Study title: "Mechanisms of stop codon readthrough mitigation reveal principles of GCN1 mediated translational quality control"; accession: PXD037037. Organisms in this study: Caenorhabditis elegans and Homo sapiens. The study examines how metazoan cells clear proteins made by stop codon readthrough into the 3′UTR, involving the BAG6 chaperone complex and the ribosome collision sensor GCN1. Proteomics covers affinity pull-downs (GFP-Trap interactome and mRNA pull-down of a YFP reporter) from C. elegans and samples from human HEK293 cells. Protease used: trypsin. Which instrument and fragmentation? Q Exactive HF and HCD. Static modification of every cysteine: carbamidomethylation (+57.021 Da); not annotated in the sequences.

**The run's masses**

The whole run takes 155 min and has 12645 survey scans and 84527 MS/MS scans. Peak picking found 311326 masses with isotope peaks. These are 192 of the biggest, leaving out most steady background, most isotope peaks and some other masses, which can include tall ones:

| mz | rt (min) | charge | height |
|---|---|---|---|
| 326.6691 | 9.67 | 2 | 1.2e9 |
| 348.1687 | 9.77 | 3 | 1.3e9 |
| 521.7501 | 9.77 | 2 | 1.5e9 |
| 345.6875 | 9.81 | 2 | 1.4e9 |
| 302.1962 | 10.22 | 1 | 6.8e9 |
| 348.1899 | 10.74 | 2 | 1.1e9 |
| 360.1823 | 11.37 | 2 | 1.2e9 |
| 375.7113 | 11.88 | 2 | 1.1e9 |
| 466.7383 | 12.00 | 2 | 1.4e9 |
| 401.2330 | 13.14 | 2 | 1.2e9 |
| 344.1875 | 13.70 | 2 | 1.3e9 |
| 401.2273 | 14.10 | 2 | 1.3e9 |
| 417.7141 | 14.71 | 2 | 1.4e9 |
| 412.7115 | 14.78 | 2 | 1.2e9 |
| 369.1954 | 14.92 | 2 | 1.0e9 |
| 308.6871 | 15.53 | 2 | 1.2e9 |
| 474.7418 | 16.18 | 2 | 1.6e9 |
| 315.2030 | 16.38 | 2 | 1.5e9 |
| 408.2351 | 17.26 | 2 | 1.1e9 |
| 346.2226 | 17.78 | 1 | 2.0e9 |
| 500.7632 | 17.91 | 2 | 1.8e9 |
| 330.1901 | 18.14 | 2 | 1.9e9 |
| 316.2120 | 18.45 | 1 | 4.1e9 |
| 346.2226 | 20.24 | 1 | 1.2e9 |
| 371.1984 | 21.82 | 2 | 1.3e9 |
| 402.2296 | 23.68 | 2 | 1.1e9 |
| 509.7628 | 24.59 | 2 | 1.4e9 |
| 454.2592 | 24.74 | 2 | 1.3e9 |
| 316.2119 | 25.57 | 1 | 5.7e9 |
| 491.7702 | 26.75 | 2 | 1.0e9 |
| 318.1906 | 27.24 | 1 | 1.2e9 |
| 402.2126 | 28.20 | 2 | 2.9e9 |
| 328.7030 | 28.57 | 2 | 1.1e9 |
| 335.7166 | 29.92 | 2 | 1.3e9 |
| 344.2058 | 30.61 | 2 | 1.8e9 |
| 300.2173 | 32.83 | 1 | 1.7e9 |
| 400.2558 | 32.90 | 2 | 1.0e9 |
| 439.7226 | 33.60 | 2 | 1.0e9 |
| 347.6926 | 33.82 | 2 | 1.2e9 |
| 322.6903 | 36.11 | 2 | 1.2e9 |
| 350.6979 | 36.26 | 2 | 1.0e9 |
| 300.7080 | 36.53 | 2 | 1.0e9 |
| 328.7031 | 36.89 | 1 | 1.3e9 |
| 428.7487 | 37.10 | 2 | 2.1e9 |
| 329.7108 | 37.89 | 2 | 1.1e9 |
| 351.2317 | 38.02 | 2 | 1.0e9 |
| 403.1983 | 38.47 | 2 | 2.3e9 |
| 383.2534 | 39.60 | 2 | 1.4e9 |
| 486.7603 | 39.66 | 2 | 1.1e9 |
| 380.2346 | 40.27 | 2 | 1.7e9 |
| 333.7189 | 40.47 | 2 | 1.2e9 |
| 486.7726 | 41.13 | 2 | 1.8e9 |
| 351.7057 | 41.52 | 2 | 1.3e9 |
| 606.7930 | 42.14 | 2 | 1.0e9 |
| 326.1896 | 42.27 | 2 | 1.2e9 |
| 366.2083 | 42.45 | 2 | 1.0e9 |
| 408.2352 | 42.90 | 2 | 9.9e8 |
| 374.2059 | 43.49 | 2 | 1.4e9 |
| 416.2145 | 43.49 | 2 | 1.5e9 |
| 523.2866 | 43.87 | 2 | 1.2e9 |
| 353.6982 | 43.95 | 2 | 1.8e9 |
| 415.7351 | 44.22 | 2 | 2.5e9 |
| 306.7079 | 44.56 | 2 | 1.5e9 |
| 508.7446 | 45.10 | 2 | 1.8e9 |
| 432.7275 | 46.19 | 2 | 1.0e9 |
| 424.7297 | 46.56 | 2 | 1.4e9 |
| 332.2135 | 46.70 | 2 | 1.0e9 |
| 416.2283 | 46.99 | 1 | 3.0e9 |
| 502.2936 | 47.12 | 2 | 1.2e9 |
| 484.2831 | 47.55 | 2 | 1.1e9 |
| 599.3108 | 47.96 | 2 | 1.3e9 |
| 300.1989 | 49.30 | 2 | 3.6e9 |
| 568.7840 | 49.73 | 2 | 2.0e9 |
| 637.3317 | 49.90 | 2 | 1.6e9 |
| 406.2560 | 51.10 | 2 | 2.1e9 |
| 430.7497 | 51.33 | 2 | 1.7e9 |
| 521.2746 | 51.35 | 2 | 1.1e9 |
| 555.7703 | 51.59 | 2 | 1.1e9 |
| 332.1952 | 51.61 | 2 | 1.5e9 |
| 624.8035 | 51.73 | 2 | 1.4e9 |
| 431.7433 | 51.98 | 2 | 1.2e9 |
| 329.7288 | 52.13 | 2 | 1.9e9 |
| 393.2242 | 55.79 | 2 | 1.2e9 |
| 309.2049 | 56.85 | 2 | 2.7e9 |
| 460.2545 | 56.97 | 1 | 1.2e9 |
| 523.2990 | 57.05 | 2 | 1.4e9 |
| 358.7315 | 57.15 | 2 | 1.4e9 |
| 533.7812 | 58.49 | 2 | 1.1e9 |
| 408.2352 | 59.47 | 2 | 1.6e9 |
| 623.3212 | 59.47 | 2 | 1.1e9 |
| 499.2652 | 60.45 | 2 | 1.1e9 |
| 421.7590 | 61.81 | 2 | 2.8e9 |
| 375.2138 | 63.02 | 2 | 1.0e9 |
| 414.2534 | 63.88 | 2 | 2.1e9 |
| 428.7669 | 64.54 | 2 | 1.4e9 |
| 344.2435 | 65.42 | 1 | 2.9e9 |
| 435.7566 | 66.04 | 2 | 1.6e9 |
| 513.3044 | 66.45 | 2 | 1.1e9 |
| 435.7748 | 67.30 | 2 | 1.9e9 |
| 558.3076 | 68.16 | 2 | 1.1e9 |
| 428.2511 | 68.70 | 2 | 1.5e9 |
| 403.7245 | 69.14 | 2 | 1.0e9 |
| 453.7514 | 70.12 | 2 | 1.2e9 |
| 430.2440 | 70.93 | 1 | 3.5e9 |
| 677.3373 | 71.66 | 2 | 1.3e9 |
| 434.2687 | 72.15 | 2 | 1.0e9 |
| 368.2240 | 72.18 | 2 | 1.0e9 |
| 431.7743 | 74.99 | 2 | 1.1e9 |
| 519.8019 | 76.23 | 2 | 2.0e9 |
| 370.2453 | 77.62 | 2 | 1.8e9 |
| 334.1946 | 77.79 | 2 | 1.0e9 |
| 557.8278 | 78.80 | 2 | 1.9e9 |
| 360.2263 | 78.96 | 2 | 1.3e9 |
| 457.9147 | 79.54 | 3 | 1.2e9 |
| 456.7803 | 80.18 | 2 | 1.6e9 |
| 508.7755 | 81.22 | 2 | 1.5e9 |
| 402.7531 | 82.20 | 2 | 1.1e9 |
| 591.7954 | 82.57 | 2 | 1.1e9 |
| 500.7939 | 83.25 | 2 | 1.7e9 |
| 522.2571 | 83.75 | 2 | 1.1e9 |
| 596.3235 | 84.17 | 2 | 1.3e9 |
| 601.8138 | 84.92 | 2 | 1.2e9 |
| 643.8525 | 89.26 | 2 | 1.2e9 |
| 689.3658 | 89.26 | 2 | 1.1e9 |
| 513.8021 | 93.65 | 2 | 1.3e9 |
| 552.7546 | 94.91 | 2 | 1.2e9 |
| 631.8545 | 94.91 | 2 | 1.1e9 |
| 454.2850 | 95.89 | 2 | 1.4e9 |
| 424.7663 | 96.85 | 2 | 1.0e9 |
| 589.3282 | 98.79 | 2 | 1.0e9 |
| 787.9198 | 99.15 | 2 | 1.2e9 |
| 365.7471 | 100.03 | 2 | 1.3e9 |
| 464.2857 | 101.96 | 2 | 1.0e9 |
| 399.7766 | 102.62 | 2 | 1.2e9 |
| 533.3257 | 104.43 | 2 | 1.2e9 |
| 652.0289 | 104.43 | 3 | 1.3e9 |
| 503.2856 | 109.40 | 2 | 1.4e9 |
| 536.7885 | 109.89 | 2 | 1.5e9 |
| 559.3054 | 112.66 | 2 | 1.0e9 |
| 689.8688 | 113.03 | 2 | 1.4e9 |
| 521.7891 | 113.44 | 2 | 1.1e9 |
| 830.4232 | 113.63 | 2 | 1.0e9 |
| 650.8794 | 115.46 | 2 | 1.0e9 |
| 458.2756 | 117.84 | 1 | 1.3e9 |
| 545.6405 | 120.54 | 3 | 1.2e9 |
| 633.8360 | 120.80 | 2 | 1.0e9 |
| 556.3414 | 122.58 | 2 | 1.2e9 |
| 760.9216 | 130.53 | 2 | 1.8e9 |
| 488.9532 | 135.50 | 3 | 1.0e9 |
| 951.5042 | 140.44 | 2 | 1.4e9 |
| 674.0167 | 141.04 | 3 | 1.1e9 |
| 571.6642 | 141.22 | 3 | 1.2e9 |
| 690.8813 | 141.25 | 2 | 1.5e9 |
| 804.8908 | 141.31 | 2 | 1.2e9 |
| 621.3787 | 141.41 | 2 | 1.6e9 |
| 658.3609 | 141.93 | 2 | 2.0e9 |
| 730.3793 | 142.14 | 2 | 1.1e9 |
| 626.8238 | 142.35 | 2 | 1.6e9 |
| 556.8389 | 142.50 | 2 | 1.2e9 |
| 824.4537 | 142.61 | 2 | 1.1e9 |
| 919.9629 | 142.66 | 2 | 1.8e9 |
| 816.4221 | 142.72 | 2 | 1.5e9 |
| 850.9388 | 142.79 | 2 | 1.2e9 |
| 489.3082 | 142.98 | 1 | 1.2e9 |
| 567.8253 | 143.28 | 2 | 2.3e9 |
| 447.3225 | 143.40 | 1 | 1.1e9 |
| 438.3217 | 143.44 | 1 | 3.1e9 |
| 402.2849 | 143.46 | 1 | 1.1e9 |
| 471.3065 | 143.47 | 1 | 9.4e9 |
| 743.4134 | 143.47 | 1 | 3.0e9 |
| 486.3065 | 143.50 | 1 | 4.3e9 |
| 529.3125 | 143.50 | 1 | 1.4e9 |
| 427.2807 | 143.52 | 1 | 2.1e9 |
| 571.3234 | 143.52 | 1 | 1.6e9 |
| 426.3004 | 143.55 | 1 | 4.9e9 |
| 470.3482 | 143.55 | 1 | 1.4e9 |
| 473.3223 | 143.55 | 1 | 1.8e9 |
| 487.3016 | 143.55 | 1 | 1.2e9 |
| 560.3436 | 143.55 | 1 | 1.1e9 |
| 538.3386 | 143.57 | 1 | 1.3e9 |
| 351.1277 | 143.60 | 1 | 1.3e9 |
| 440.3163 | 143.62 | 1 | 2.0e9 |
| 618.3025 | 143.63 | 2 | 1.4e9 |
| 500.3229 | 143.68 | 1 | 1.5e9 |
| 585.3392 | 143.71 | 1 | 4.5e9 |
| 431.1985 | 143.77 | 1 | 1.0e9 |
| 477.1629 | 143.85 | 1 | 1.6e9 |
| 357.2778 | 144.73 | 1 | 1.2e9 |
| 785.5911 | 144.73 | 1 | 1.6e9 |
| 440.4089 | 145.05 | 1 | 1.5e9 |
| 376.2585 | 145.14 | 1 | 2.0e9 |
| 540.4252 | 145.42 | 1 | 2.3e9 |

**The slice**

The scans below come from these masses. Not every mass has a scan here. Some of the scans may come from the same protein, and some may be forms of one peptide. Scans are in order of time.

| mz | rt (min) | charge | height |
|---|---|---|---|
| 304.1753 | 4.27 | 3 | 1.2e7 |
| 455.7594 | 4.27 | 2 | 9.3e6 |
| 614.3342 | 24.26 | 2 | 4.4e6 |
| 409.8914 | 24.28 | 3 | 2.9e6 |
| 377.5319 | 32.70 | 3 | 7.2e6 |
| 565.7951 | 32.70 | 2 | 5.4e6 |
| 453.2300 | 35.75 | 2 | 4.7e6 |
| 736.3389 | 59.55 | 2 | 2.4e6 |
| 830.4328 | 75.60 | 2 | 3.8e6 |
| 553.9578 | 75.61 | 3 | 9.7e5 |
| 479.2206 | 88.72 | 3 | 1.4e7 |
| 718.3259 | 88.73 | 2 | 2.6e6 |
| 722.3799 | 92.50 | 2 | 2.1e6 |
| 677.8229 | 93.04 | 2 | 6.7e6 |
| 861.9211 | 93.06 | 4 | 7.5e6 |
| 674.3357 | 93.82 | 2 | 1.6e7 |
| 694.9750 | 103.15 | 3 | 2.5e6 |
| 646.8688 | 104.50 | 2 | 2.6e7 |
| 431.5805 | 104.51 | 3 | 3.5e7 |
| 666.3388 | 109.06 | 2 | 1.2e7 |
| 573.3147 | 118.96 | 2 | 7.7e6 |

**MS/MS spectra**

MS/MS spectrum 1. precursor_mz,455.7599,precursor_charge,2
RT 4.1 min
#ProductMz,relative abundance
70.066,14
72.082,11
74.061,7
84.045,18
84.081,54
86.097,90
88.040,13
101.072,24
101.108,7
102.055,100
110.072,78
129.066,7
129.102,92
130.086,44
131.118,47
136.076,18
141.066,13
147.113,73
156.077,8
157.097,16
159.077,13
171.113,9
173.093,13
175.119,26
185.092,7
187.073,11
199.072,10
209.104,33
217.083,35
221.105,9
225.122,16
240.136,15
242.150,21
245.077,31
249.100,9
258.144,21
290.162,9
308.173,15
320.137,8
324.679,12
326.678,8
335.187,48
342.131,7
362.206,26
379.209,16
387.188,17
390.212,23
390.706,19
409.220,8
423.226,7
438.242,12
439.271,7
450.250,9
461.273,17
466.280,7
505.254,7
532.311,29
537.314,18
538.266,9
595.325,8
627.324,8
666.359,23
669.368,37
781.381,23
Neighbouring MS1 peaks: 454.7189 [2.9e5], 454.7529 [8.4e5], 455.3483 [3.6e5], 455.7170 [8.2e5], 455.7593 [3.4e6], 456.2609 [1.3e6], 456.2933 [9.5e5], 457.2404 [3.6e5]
Peptide: LQHAVSQK
Estimated confidence: 0.99
Source protein: Polypeptide N-acetylgalactosaminyltransferase 5 (gly-5, Q95ZJ1)
Peak identities: y1-H2O (129.102) | imm. L/I (86.097) | imm. H (110.072) | y1 (147.113) | imm. K-NH3 (84.081) | y6 2+ (335.187) | y1-NH3 (130.086) | y6 (669.368) | int. HA (209.104) | y5 (532.311) | y3 (362.206) | imm. Q (101.072) | y7-H2O 2+ (390.212) | y2-NH3 (258.144) | b2 (242.150) | y7-NH3 2+ (390.706) | imm. Q-NH3 (84.045) | y4 (461.273) | b2-NH3 (225.122) | b3 (379.209) | int. HAV (308.173) | imm. V (72.082) | b4 (450.250) | int. AV (171.113) | y6-NH3 2+ (326.678) | imm. K (101.108)

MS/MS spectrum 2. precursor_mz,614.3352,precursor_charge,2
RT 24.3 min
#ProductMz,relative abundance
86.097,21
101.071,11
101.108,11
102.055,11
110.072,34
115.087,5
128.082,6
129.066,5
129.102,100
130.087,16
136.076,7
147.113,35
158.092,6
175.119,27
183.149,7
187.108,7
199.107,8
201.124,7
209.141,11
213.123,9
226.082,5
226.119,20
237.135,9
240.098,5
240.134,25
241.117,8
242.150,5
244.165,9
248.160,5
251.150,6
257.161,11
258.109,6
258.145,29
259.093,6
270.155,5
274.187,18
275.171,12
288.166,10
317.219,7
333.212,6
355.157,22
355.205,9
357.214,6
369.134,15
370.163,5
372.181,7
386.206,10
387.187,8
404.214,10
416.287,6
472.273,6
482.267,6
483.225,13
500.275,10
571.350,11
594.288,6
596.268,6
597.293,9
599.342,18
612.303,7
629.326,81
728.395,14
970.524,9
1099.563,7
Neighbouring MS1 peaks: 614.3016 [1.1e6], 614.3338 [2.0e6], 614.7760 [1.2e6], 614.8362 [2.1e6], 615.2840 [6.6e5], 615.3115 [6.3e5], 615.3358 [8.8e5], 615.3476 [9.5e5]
Peptide: KEEIVPQEQK
Estimated confidence: 0.99
Source protein: Uncharacterized protein (CELE_T13F3.8, Q564Q7)
Peak identities: y1-H2O (129.102) | y5 (629.326) | y1 (147.113) | b2 (258.145) | b2-H2O (240.134) | imm. L/I (86.097) | int. PQ (226.119) | b5 (599.342) | y1-NH3 (130.087) | y6 (728.395) | y2 (275.171) | imm. Q (101.071) | imm. E (102.055) | y2-H2O (257.161) | a1 (101.108) | y3 (404.214) | y3-H2O (386.206) | b4 (500.275) | y8 (970.524) | b3 (387.187) | b2-NH3 (241.117) | y9 (1099.563) | y5-NH3 (612.303) | int. EE (259.093) | int. QE (258.109) | a4 (472.273) | b3-NH3 (370.163) | int. QE-H2O (240.098)

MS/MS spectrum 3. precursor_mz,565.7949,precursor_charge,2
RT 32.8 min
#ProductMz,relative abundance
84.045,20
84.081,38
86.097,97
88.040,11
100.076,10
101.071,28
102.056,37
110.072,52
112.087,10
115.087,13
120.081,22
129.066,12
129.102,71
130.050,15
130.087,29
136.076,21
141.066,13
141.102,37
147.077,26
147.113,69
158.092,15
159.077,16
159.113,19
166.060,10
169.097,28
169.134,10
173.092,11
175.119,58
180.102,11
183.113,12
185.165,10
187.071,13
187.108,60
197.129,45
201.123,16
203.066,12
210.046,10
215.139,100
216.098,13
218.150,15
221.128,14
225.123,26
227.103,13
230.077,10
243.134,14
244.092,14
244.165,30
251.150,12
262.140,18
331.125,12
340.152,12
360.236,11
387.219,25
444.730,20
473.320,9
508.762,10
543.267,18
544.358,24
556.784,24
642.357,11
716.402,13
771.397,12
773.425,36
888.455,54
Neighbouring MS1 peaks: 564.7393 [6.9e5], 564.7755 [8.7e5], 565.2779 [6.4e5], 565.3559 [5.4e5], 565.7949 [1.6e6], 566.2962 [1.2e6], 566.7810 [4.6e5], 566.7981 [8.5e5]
Peptide: ELDGGDALRGK
Estimated confidence: 0.99
Source protein: Thioredoxin domain-containing protein (C35B1.5, O45060)
Peak identities: a2 (215.139) | imm. L/I (86.097) | y1-H2O (129.102) | y1 (147.113) | y2-NH3 (187.108) | y9 (888.455) | imm. K-NH3 (84.081) | a1 (102.056) | y8 (773.425) | y1-NH3 (130.087) | b2-H2O (225.123) | y8 2+ (387.219) | prec-H2O 2+ (556.784) | y5 (544.358) | y9 2+ (444.730) | imm. E-H2O (84.045) | int. DA-CO (159.077) | b2 (243.134) | int. GDA (244.092) | int. DA (187.071) | y7 (716.402) | b3-H2O (340.152) | imm. D (88.040) | y6-NH3 (642.357) | y3 (360.236) | imm. R-NH3 (112.087) | int. DGG (230.077) | y4 (473.320)

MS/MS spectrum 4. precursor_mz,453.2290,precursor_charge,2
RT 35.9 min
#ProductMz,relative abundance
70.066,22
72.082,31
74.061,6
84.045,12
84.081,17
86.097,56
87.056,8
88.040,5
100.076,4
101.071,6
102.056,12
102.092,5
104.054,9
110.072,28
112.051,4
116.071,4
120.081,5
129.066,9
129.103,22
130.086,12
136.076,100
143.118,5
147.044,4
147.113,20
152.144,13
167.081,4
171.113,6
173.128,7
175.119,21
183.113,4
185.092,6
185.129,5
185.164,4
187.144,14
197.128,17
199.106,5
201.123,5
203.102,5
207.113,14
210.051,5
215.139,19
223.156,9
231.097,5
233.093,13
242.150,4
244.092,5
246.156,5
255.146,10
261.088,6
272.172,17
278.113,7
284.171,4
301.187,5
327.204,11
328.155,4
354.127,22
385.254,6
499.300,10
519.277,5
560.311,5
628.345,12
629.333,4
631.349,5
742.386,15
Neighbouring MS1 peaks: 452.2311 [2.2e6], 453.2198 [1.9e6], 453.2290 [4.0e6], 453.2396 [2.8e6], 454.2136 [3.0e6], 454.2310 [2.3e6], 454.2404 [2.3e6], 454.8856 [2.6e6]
Peptide: YNENLPR
Estimated confidence: 0.99
Source protein: Polypeptide N-acetylgalactosaminyltransferase 5 (gly-5, Q95ZJ1)
Peak identities: imm. Y (136.076) | imm. L/I (86.097) | imm. P (70.066) | y1 (175.119) | y2 (272.172) | y6 (742.386) | imm. E-H2O (84.045) | y5 (628.345) | imm. E (102.056) | y4 (499.300) | y2-NH3 (255.146) | imm. N (87.056) | b2 (278.113) | y3 (385.254) | b2-NH3 (261.088)

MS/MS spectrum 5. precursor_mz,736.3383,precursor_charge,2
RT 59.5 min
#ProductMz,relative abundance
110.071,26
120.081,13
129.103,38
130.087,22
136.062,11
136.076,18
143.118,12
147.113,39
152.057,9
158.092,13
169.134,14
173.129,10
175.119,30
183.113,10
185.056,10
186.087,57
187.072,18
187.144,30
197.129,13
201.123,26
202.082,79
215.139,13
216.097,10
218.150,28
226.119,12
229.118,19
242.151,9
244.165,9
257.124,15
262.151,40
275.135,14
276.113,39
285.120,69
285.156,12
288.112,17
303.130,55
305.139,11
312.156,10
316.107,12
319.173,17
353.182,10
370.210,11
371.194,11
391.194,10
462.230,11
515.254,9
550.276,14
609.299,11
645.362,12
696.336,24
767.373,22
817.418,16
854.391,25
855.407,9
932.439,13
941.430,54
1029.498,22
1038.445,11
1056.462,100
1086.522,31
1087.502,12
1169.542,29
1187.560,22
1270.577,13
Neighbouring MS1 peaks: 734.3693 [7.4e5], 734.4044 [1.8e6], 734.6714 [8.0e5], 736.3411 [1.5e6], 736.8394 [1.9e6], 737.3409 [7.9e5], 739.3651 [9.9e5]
Peptide: SNTIDSSASFAESR
Estimated confidence: 0.99
Source protein: G domain-containing protein (C18B2.5, H2KYV3)
Peak identities: y10 (1056.462) | b2 (202.082) | b3-H2O (285.120) | b3 (303.130) | y9 (941.430) | y2 (262.151) | y1 (175.119) | int. TI-CO (187.144) | y11 (1169.542) | int. ID-CO (201.123) | y8 (854.391) | y6 (696.336) | y7 (767.373) | int. ID (229.118) | a3 (275.135) | int. TI (215.139) | y12 (1270.577) | y1-NH3 (158.092) | imm. F (120.081) | int. TI-H2O (197.129) | y10-H2O (1038.445) | y4 (462.230) | y5 (609.299) | b2-NH3 (185.056) | y3 (391.194) | int. NT (216.097)

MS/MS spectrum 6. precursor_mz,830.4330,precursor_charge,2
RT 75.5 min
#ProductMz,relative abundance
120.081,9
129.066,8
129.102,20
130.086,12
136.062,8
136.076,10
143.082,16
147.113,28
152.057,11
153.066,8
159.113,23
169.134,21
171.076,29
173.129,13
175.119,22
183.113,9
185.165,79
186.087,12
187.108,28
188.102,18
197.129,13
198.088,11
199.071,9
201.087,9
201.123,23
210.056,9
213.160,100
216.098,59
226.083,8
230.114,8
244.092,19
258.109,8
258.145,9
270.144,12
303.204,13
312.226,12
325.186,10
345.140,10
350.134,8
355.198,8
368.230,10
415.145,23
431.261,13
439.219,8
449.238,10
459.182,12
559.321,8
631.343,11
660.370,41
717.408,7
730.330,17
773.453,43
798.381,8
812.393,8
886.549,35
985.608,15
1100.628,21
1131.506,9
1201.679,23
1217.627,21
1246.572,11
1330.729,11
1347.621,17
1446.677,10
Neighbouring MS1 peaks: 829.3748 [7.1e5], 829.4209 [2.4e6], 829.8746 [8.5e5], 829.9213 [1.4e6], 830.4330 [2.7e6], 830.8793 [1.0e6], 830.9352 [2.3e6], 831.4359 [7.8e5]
Peptide: NTNETDVIITQQGVK
Estimated confidence: 0.99
Source protein: 60S ribosomal protein L23 (CELE_F45E12.5, H2KZ52)
Peak identities: b2 (216.098) | y7 (773.453) | y6 (660.370) | y1 (147.113) | y11 (1201.679) | y10 (1100.628) | y1-H2O (129.102) | a2 (188.102) | y9 (985.608) | y4 (431.261) | y3 (303.204) | b4 (459.182) | y1-NH3 (130.086) | y12 (1330.729) | b2-H2O (198.088) | int. TNE (345.140) | b2-NH3 (199.071) | y5 (559.321)

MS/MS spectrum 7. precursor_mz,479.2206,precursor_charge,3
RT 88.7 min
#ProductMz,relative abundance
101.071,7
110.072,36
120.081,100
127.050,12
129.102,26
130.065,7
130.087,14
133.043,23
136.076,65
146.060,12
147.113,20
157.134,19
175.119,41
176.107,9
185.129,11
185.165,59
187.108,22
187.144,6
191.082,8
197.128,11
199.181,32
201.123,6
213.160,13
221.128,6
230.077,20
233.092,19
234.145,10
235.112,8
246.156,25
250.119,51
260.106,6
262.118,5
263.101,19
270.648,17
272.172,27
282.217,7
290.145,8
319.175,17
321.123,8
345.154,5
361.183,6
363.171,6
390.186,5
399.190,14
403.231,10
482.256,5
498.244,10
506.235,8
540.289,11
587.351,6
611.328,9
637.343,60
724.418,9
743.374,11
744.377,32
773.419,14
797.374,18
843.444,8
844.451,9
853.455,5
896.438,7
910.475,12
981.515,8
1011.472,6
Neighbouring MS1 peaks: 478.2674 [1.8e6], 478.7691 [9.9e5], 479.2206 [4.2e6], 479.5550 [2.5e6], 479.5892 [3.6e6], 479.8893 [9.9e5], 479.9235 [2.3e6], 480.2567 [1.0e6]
Peptide: NYFDVCPHIDR
Estimated confidence: 0.99
Source protein: Protein patched homolog 1 (ptc-1, Q09614)
Peak identities: imm. F (120.081) | imm. Y (136.076) | y5 (637.343) | a2 (250.119) | y1 (175.119) | imm. H (110.072) | imm. C(cam) (133.043) | int. FD (263.101) | y6 (797.374) | y5 2+ (319.175) | y4 2+ (270.648) | y6 2+ (399.190) | y4 (540.289) | y3 (403.231) | y2 (290.145) | y8 2+ (506.235) | y7 (896.438) | b2-H2O (260.106) | y8 (1011.472) | y6-H2O 2+ (390.186)

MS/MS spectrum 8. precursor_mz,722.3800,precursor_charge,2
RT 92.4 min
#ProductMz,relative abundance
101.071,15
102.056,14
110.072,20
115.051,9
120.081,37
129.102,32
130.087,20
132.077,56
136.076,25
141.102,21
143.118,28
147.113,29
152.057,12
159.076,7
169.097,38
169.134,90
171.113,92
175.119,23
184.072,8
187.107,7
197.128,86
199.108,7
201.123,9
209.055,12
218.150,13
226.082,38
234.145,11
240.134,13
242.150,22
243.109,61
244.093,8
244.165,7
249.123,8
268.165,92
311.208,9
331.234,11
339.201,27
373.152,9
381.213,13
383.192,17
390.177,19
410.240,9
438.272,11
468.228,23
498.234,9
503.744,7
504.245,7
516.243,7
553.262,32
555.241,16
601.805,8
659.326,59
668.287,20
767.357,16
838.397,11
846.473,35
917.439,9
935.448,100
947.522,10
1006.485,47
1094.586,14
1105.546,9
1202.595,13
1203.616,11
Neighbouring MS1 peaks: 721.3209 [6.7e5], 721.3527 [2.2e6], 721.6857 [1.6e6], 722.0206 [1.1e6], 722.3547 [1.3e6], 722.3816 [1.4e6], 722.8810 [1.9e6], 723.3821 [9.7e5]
Peptide: VAAPVAPAVDGDFSK
Estimated confidence: 0.99
Source protein: BRCT domain-containing protein (CELE_Y37E11B.10, H2KY66)
Peak identities: y9 (935.448) | b2 (171.113) | int. APV (268.165) | y10 (1006.485) | imm. F (120.081) | y1-H2O (129.102) | y5 (553.262) | y1 (147.113) | a2 (143.118) | b4 (339.201) | y9 2+ (468.228) | b3 (242.150) | y6 (668.287) | y1-NH3 (130.087) | int. PAVD (383.192) | int. PAVDGD (555.241) | y7 (767.357) | int. AAP (240.134) | y3 (381.213) | y12 (1202.595) | y8 (838.397) | b5 (438.272) | y2 (234.145) | y9-H2O (917.439) | y11 (1105.546) | a4 (311.208) | y12 2+ (601.805) | y10 2+ 13C (504.245) | y10 2+ (503.744)

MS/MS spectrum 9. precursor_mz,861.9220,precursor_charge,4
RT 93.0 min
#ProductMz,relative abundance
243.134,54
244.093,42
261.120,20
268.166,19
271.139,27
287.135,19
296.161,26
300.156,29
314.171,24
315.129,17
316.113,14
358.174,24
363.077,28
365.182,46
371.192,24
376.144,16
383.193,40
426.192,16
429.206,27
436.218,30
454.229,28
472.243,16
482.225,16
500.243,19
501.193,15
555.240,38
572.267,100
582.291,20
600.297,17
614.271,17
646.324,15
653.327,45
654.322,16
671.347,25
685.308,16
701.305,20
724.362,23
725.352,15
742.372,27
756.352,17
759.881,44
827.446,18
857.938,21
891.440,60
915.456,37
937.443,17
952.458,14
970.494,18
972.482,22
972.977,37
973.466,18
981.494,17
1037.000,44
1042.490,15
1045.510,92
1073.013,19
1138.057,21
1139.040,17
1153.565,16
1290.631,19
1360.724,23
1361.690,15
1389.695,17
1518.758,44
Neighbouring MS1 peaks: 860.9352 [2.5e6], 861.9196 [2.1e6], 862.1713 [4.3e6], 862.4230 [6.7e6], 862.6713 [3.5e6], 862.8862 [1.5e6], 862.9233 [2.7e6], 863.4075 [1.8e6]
Peptide: ELASAQAALDAENAPVVNAHHAQAQHVEPVDNQ
Estimated confidence: 0.90
Source protein: Secreted protein (CELE_F59B1.2, O61880)
Peak identities: y5 (572.267) | y19 2+ (1045.510) | b2 (243.134) | b7-H2O (653.327) | y19-NH3 2+ (1037.000) | y2-NH3 (244.093) | b4-H2O (383.193) | y5-NH3 (555.240) | b27 3+ (915.456) | int. ALD (300.156) | b5-H2O (454.229) | b8 (742.372) | int. AQA (271.139) | b3-H2O (296.161) | b7 (671.347) | b3 (314.171) | int. AALD (371.192) | int. ASAQ (358.174) | b8-H2O (724.362) | y21 2+ (1138.057) | y6 (701.305) | y2 (261.120) | b6-H2O (582.291) | int. APV (268.166) | int. SAQ (287.135) | b10 (970.494) | int. AEN (315.129) | b6 (600.297) | y8 (937.443) | b7-NH3 (654.322) | b5 (472.243) | y3 (376.144) | b8-NH3 (725.352) | b10-H2O (952.458) | int. DAE (316.113)

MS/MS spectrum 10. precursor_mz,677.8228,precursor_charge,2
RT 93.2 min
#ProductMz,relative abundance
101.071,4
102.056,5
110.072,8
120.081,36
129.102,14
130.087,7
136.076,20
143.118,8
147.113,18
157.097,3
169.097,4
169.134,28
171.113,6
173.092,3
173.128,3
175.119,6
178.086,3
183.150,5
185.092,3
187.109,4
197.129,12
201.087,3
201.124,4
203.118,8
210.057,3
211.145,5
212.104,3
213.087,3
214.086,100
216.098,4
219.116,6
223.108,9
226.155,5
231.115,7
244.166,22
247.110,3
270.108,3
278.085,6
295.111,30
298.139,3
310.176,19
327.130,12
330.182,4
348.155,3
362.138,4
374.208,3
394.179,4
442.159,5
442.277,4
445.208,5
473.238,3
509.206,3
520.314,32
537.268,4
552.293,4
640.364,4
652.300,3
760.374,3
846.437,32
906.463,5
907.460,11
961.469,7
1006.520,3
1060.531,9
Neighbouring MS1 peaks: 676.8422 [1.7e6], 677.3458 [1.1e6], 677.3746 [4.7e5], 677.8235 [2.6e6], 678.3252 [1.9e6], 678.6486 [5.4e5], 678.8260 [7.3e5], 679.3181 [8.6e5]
Peptide: FM(ox)VDPNDPIYK
Estimated confidence: 0.99
Source protein: Polypeptide N-acetylgalactosaminyltransferase 5 (gly-5, Q95ZJ1)
Peak identities: imm. F (120.081) | y4 (520.314) | y7 (846.437) | b2 (295.111) | imm. Y (136.076) | y2 (310.176) | y1 (147.113) | y1-H2O (129.102) | int. DPN (327.130) | y9 (1060.531) | y8 (961.469) | y1-NH3 (130.087) | b4-CH4SO (445.208) | int. DPND (442.159) | int. PNDPI (537.268) | b3 (394.179) | b3-CH4SO (330.182) | int. M(ox)VD (362.138) | int. PIY (374.208) | b4 (509.206)

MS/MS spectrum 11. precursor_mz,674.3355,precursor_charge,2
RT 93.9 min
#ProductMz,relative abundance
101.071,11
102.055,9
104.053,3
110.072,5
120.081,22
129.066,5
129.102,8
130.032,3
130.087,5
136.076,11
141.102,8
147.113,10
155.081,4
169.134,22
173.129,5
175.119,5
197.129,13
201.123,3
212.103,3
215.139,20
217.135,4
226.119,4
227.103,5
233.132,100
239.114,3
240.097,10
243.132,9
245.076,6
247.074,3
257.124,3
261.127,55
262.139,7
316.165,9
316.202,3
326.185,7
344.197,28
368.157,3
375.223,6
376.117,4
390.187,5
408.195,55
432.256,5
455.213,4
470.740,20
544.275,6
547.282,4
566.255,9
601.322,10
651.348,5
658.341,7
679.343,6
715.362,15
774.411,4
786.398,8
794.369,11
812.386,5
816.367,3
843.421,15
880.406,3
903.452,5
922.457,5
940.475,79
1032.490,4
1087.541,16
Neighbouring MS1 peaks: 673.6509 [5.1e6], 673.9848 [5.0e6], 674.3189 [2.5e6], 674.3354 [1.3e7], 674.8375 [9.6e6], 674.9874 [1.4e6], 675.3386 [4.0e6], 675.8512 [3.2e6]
Peptide: M(ox)IFPGAGGPELDK
Estimated confidence: 0.99
Source protein: C4-dicarboxylate ABC transporter (CELE_Y39A3CL.3, Q9N416)
Peak identities: a2 (233.132) | y10 (940.475) | b3 (408.195) | b2 (261.127) | b3-CH4SO (344.197) | imm. F (120.081) | y10 2+ (470.740) | int. EL-CO (215.139) | y11 (1087.541) | y7 (715.362) | y9 (843.421) | b2-CH4SO (197.129) | int. GA-CO (101.071) | y5 (601.322) | y1 (147.113) | imm. E (102.055) | int. EL (243.132) | y1-H2O (129.102) | y8 (786.398) | y6 (658.341) | y2 (262.139) | y11 2+ (544.275) | y3 (375.223) | int. GA (129.066) | y1-NH3 (130.087) | y10-H2O (922.457) | b3-H2O (390.187) | int. PE (227.103) | int. PG (155.081) | int. PGA (226.119) | int. PELD (455.213) | imm. M (104.053) | int. GGP (212.103)

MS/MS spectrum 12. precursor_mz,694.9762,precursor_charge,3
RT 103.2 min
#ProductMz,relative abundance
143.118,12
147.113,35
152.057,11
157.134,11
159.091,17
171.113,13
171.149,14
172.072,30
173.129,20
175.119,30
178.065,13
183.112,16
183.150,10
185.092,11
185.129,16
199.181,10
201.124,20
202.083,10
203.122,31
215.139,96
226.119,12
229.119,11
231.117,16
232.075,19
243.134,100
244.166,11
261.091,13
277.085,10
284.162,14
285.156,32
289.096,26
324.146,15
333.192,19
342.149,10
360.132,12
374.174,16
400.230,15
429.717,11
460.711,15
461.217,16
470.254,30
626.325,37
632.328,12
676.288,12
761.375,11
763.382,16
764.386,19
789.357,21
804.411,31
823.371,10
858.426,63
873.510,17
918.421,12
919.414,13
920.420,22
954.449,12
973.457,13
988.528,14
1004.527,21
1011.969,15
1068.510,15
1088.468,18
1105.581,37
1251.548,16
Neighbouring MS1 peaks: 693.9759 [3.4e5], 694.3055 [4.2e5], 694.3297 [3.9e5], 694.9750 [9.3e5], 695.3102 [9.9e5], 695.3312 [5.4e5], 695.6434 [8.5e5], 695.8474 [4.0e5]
Peptide: LEMVACQYDDPYQHWK
Estimated confidence: 0.99
Source protein: Polypeptide N-acetylgalactosaminyltransferase 5 (gly-5, Q95ZJ1)
Peak identities: b2 (243.134) | a2 (215.139) | y6 (858.426) | y1 (147.113) | y3 (470.254) | y2 (333.192) | imm. W (159.091) | b3 (374.174) | y9 (1251.548) | y7 (973.457) | int. ACQ (360.132) | y6 2+ (429.717) | y5 (761.375)

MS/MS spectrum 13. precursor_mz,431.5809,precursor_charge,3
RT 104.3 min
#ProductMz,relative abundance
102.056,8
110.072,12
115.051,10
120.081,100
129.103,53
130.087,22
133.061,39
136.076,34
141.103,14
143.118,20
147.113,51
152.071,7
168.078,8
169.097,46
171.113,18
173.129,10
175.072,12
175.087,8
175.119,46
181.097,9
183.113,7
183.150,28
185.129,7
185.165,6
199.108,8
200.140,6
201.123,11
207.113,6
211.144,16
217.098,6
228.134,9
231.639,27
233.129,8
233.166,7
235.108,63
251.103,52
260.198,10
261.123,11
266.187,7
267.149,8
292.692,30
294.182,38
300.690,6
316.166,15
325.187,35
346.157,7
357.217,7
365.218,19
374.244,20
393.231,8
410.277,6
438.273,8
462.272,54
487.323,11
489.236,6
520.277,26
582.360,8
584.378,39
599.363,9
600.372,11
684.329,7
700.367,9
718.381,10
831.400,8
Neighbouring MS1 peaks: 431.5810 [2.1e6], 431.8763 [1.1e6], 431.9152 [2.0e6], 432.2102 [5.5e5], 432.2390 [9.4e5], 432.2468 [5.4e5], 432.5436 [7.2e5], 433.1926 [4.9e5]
Peptide: KYEVPTIPAFK
Estimated confidence: 0.99
Source protein: Thioredoxin domain-containing protein (C35B1.5, O45060)
Peak identities: imm. F (120.081) | y4 (462.272) | y1-H2O (129.103) | y1 (147.113) | y2 (294.182) | imm. Y (136.076) | y4 2+ (231.639) | b4 (520.277) | y1-NH3 (130.087) | y3 (365.218) | int. PAF (316.166) | b6 (718.381) | b6-H2O (700.367) | imm. E (102.056) | y3 2+ (183.113) | int. YEVP (489.236)

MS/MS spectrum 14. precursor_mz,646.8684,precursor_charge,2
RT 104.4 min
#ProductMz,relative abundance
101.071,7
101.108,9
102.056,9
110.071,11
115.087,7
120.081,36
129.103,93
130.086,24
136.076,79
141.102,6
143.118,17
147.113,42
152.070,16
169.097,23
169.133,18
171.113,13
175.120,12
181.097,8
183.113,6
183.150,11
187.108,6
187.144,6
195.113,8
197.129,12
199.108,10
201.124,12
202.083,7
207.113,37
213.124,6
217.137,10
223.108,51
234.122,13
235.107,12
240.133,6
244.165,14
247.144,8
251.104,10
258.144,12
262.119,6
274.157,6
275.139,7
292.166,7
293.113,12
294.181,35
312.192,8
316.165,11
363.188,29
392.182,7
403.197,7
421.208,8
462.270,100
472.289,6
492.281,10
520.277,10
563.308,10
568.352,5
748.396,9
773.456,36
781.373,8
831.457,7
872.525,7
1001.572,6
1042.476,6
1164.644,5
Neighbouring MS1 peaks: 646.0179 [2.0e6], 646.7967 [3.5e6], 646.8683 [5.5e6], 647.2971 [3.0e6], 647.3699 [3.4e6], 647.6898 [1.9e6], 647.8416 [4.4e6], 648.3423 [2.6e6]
The same neutral mass as scan 13, at another charge and at about the same time. Recurring here: scan 13's b4, y1, y2 and y4.
Peptide: KYEVPTIPAFK
Estimated confidence: 0.99
Source protein: Thioredoxin domain-containing protein (C35B1.5, O45060)
Peak identities: y4 (462.270) | y1-H2O (129.103) | imm. Y (136.076) | y1 (147.113) | y7 (773.456) | imm. F (120.081) | y2 (294.181) | y1-NH3 (130.086) | int. PA (169.097) | int. VP-CO (169.133) | int. PT-CO (171.113) | int. VP (197.129) | int. YE (293.113) | int. PAF (316.165) | y9-H2O 2+ (492.281) | b4 (520.277) | int. PT (199.108) | imm. E (102.056) | a1 (101.108) | int. PT-H2O (181.097) | b3 (421.208) | int. PTI (312.192) | b3-H2O (403.197) | b7 (831.457) | b2 (292.166) | y8 (872.525) | b2-NH3 (275.139) | int. YEV (392.182) | int. PA-CO (141.102) | y9 (1001.572) | b2-H2O (274.157) | y10 (1164.644)

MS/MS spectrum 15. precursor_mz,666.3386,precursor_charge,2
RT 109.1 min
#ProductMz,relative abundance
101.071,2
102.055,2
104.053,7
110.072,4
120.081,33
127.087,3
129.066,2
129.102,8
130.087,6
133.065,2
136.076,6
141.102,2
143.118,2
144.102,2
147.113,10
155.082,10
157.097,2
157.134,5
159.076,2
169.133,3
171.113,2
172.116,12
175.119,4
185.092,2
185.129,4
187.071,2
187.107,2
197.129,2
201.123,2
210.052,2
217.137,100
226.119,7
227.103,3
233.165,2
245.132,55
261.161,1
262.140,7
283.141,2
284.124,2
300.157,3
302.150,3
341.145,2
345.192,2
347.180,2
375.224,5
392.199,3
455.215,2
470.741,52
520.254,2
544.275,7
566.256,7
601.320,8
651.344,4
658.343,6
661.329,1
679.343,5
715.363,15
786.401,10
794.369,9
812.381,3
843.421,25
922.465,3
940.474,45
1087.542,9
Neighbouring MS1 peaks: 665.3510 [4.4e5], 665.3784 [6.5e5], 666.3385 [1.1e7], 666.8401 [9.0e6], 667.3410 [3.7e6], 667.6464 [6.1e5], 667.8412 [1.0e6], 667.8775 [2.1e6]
Compared with scan 11, this peptide measures about 15.99 Da lighter. Recurring here: scan 11's y6, y7, y8, y9, y10, y10 2+, y11 and y11 2+. Shifted by that mass: that scan's b2 to 245.132, b3 to 392.199.
Peptide: MIFPGAGGPELDK
Estimated confidence: 0.99
Source protein: C4-dicarboxylate ABC transporter (CELE_Y39A3CL.3, Q9N416)
Peak identities: a2 (217.137) | b2 (245.132) | y10 2+ (470.741) | y10 (940.474) | imm. F (120.081) | y9 (843.421) | y7 (715.363) | int. PG (155.082) | y1 (147.113) | y8 (786.401) | y11 (1087.542) | y1-H2O (129.102) | y5 (601.320) | int. PGA (226.119) | y11 2+ (544.275) | imm. M (104.053) | y2 (262.140) | y6 (658.343) | y1-NH3 (130.087) | y3 (375.224) | y10-H2O (922.465) | b3 (392.199) | int. FPG (302.150) | int. PE (227.103) | int. PG-CO (127.087) | int. PELD (455.215) | int. GA-CO (101.071) | imm. E (102.055) | int. PGAG (283.141) | int. GPE (284.124) | int. IF-CO (233.165) | int. GGPE (341.145) | int. GA (129.066) | int. IF (261.161)

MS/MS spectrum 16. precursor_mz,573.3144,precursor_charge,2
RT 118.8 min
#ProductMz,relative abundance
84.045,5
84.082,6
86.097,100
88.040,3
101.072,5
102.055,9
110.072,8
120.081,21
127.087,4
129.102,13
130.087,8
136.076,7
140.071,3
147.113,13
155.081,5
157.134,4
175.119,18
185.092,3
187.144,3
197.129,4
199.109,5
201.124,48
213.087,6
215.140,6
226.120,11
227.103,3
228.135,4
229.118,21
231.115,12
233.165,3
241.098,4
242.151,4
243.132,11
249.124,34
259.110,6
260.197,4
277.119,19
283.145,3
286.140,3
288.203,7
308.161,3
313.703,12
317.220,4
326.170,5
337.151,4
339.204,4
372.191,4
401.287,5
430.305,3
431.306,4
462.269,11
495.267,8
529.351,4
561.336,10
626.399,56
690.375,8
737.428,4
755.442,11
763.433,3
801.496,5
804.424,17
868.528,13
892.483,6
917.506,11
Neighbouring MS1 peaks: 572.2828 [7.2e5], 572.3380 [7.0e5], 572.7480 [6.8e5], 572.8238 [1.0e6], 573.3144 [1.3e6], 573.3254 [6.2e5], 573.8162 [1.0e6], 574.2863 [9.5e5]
Peptide: DILNEVSSIR
Estimated confidence: 0.99
Source protein: Nematode cuticle collagen N-terminal domain-containing protein (bli-6, Q8MXR1)
Peak identities: imm. L/I (86.097) | a2 (201.124) | b2 (229.118) | y1 (175.119) | y7 (804.424) | y4 (462.269) | y8 (917.506) | y5 (561.336) | imm. E (102.055) | y6 (690.375) | y2 (288.203) | imm. E-H2O (84.045) | a1 (88.040)

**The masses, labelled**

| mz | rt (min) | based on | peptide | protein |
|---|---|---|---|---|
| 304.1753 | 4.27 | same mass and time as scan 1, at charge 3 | LQHAVSQK | gly-5 |
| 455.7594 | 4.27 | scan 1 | LQHAVSQK | gly-5 |
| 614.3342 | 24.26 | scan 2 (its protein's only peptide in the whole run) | KEEIVPQEQK | Uncharacterized protein (Q564Q7) (rests on one peptide) |
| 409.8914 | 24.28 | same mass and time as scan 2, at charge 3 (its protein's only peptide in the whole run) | KEEIVPQEQK | Uncharacterized protein (Q564Q7) (rests on one peptide) |
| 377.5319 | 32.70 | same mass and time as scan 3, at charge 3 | ELDGGDALRGK | C35B1.5 |
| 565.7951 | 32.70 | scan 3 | ELDGGDALRGK | C35B1.5 |
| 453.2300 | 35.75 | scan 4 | YNENLPR | gly-5 |
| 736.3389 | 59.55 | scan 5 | SNTIDSSASFAESR | C18B2.5 |
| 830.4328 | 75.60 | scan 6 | NTNETDVIITQQGVK | 60S ribosomal protein L23 (H2KZ52) |
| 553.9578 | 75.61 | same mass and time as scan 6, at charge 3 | NTNETDVIITQQGVK | 60S ribosomal protein L23 (H2KZ52) |
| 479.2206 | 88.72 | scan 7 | NYFDVCPHIDR | ptc-1 |
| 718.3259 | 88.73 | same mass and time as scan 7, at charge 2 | NYFDVCPHIDR | ptc-1 |
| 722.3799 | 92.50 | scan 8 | VAAPVAPAVDGDFSK | BRCT domain-containing protein (H2KY66) |
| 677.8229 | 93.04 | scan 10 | FM(ox)VDPNDPIYK | gly-5 |
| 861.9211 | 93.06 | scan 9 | ELASAQAALDAENAPVVNAHHAQAQHVEPVDNQ | Secreted protein (O61880) |
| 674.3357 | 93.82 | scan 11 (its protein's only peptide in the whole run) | M(ox)IFPGAGGPELDK | C4-dicarboxylate ABC transporter (Q9N416) (rests on one peptide) |
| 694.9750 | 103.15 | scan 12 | LEMVACQYDDPYQHWK | gly-5 |
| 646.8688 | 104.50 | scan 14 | KYEVPTIPAFK | C35B1.5 |
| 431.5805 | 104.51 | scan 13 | KYEVPTIPAFK | C35B1.5 |
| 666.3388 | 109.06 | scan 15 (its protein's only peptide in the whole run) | MIFPGAGGPELDK | C4-dicarboxylate ABC transporter (Q9N416) (rests on one peptide) |
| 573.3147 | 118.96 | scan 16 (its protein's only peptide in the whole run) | DILNEVSSIR | bli-6 (rests on one peptide) |

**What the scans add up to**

- Scans 1, 4, 10 and 12: 4 peptides of Polypeptide N-acetylgalactosaminyltransferase 5 (gly-5, Q95ZJ1). These scans cover residues 95-105, 170-176, 575-582 and 593-608 of its 626 residues.
- Scans 3, 13 and 14: 2 peptides of Thioredoxin domain-containing protein (C35B1.5, O45060). These scans cover residues 17-27 and 103-113 of its 151 residues.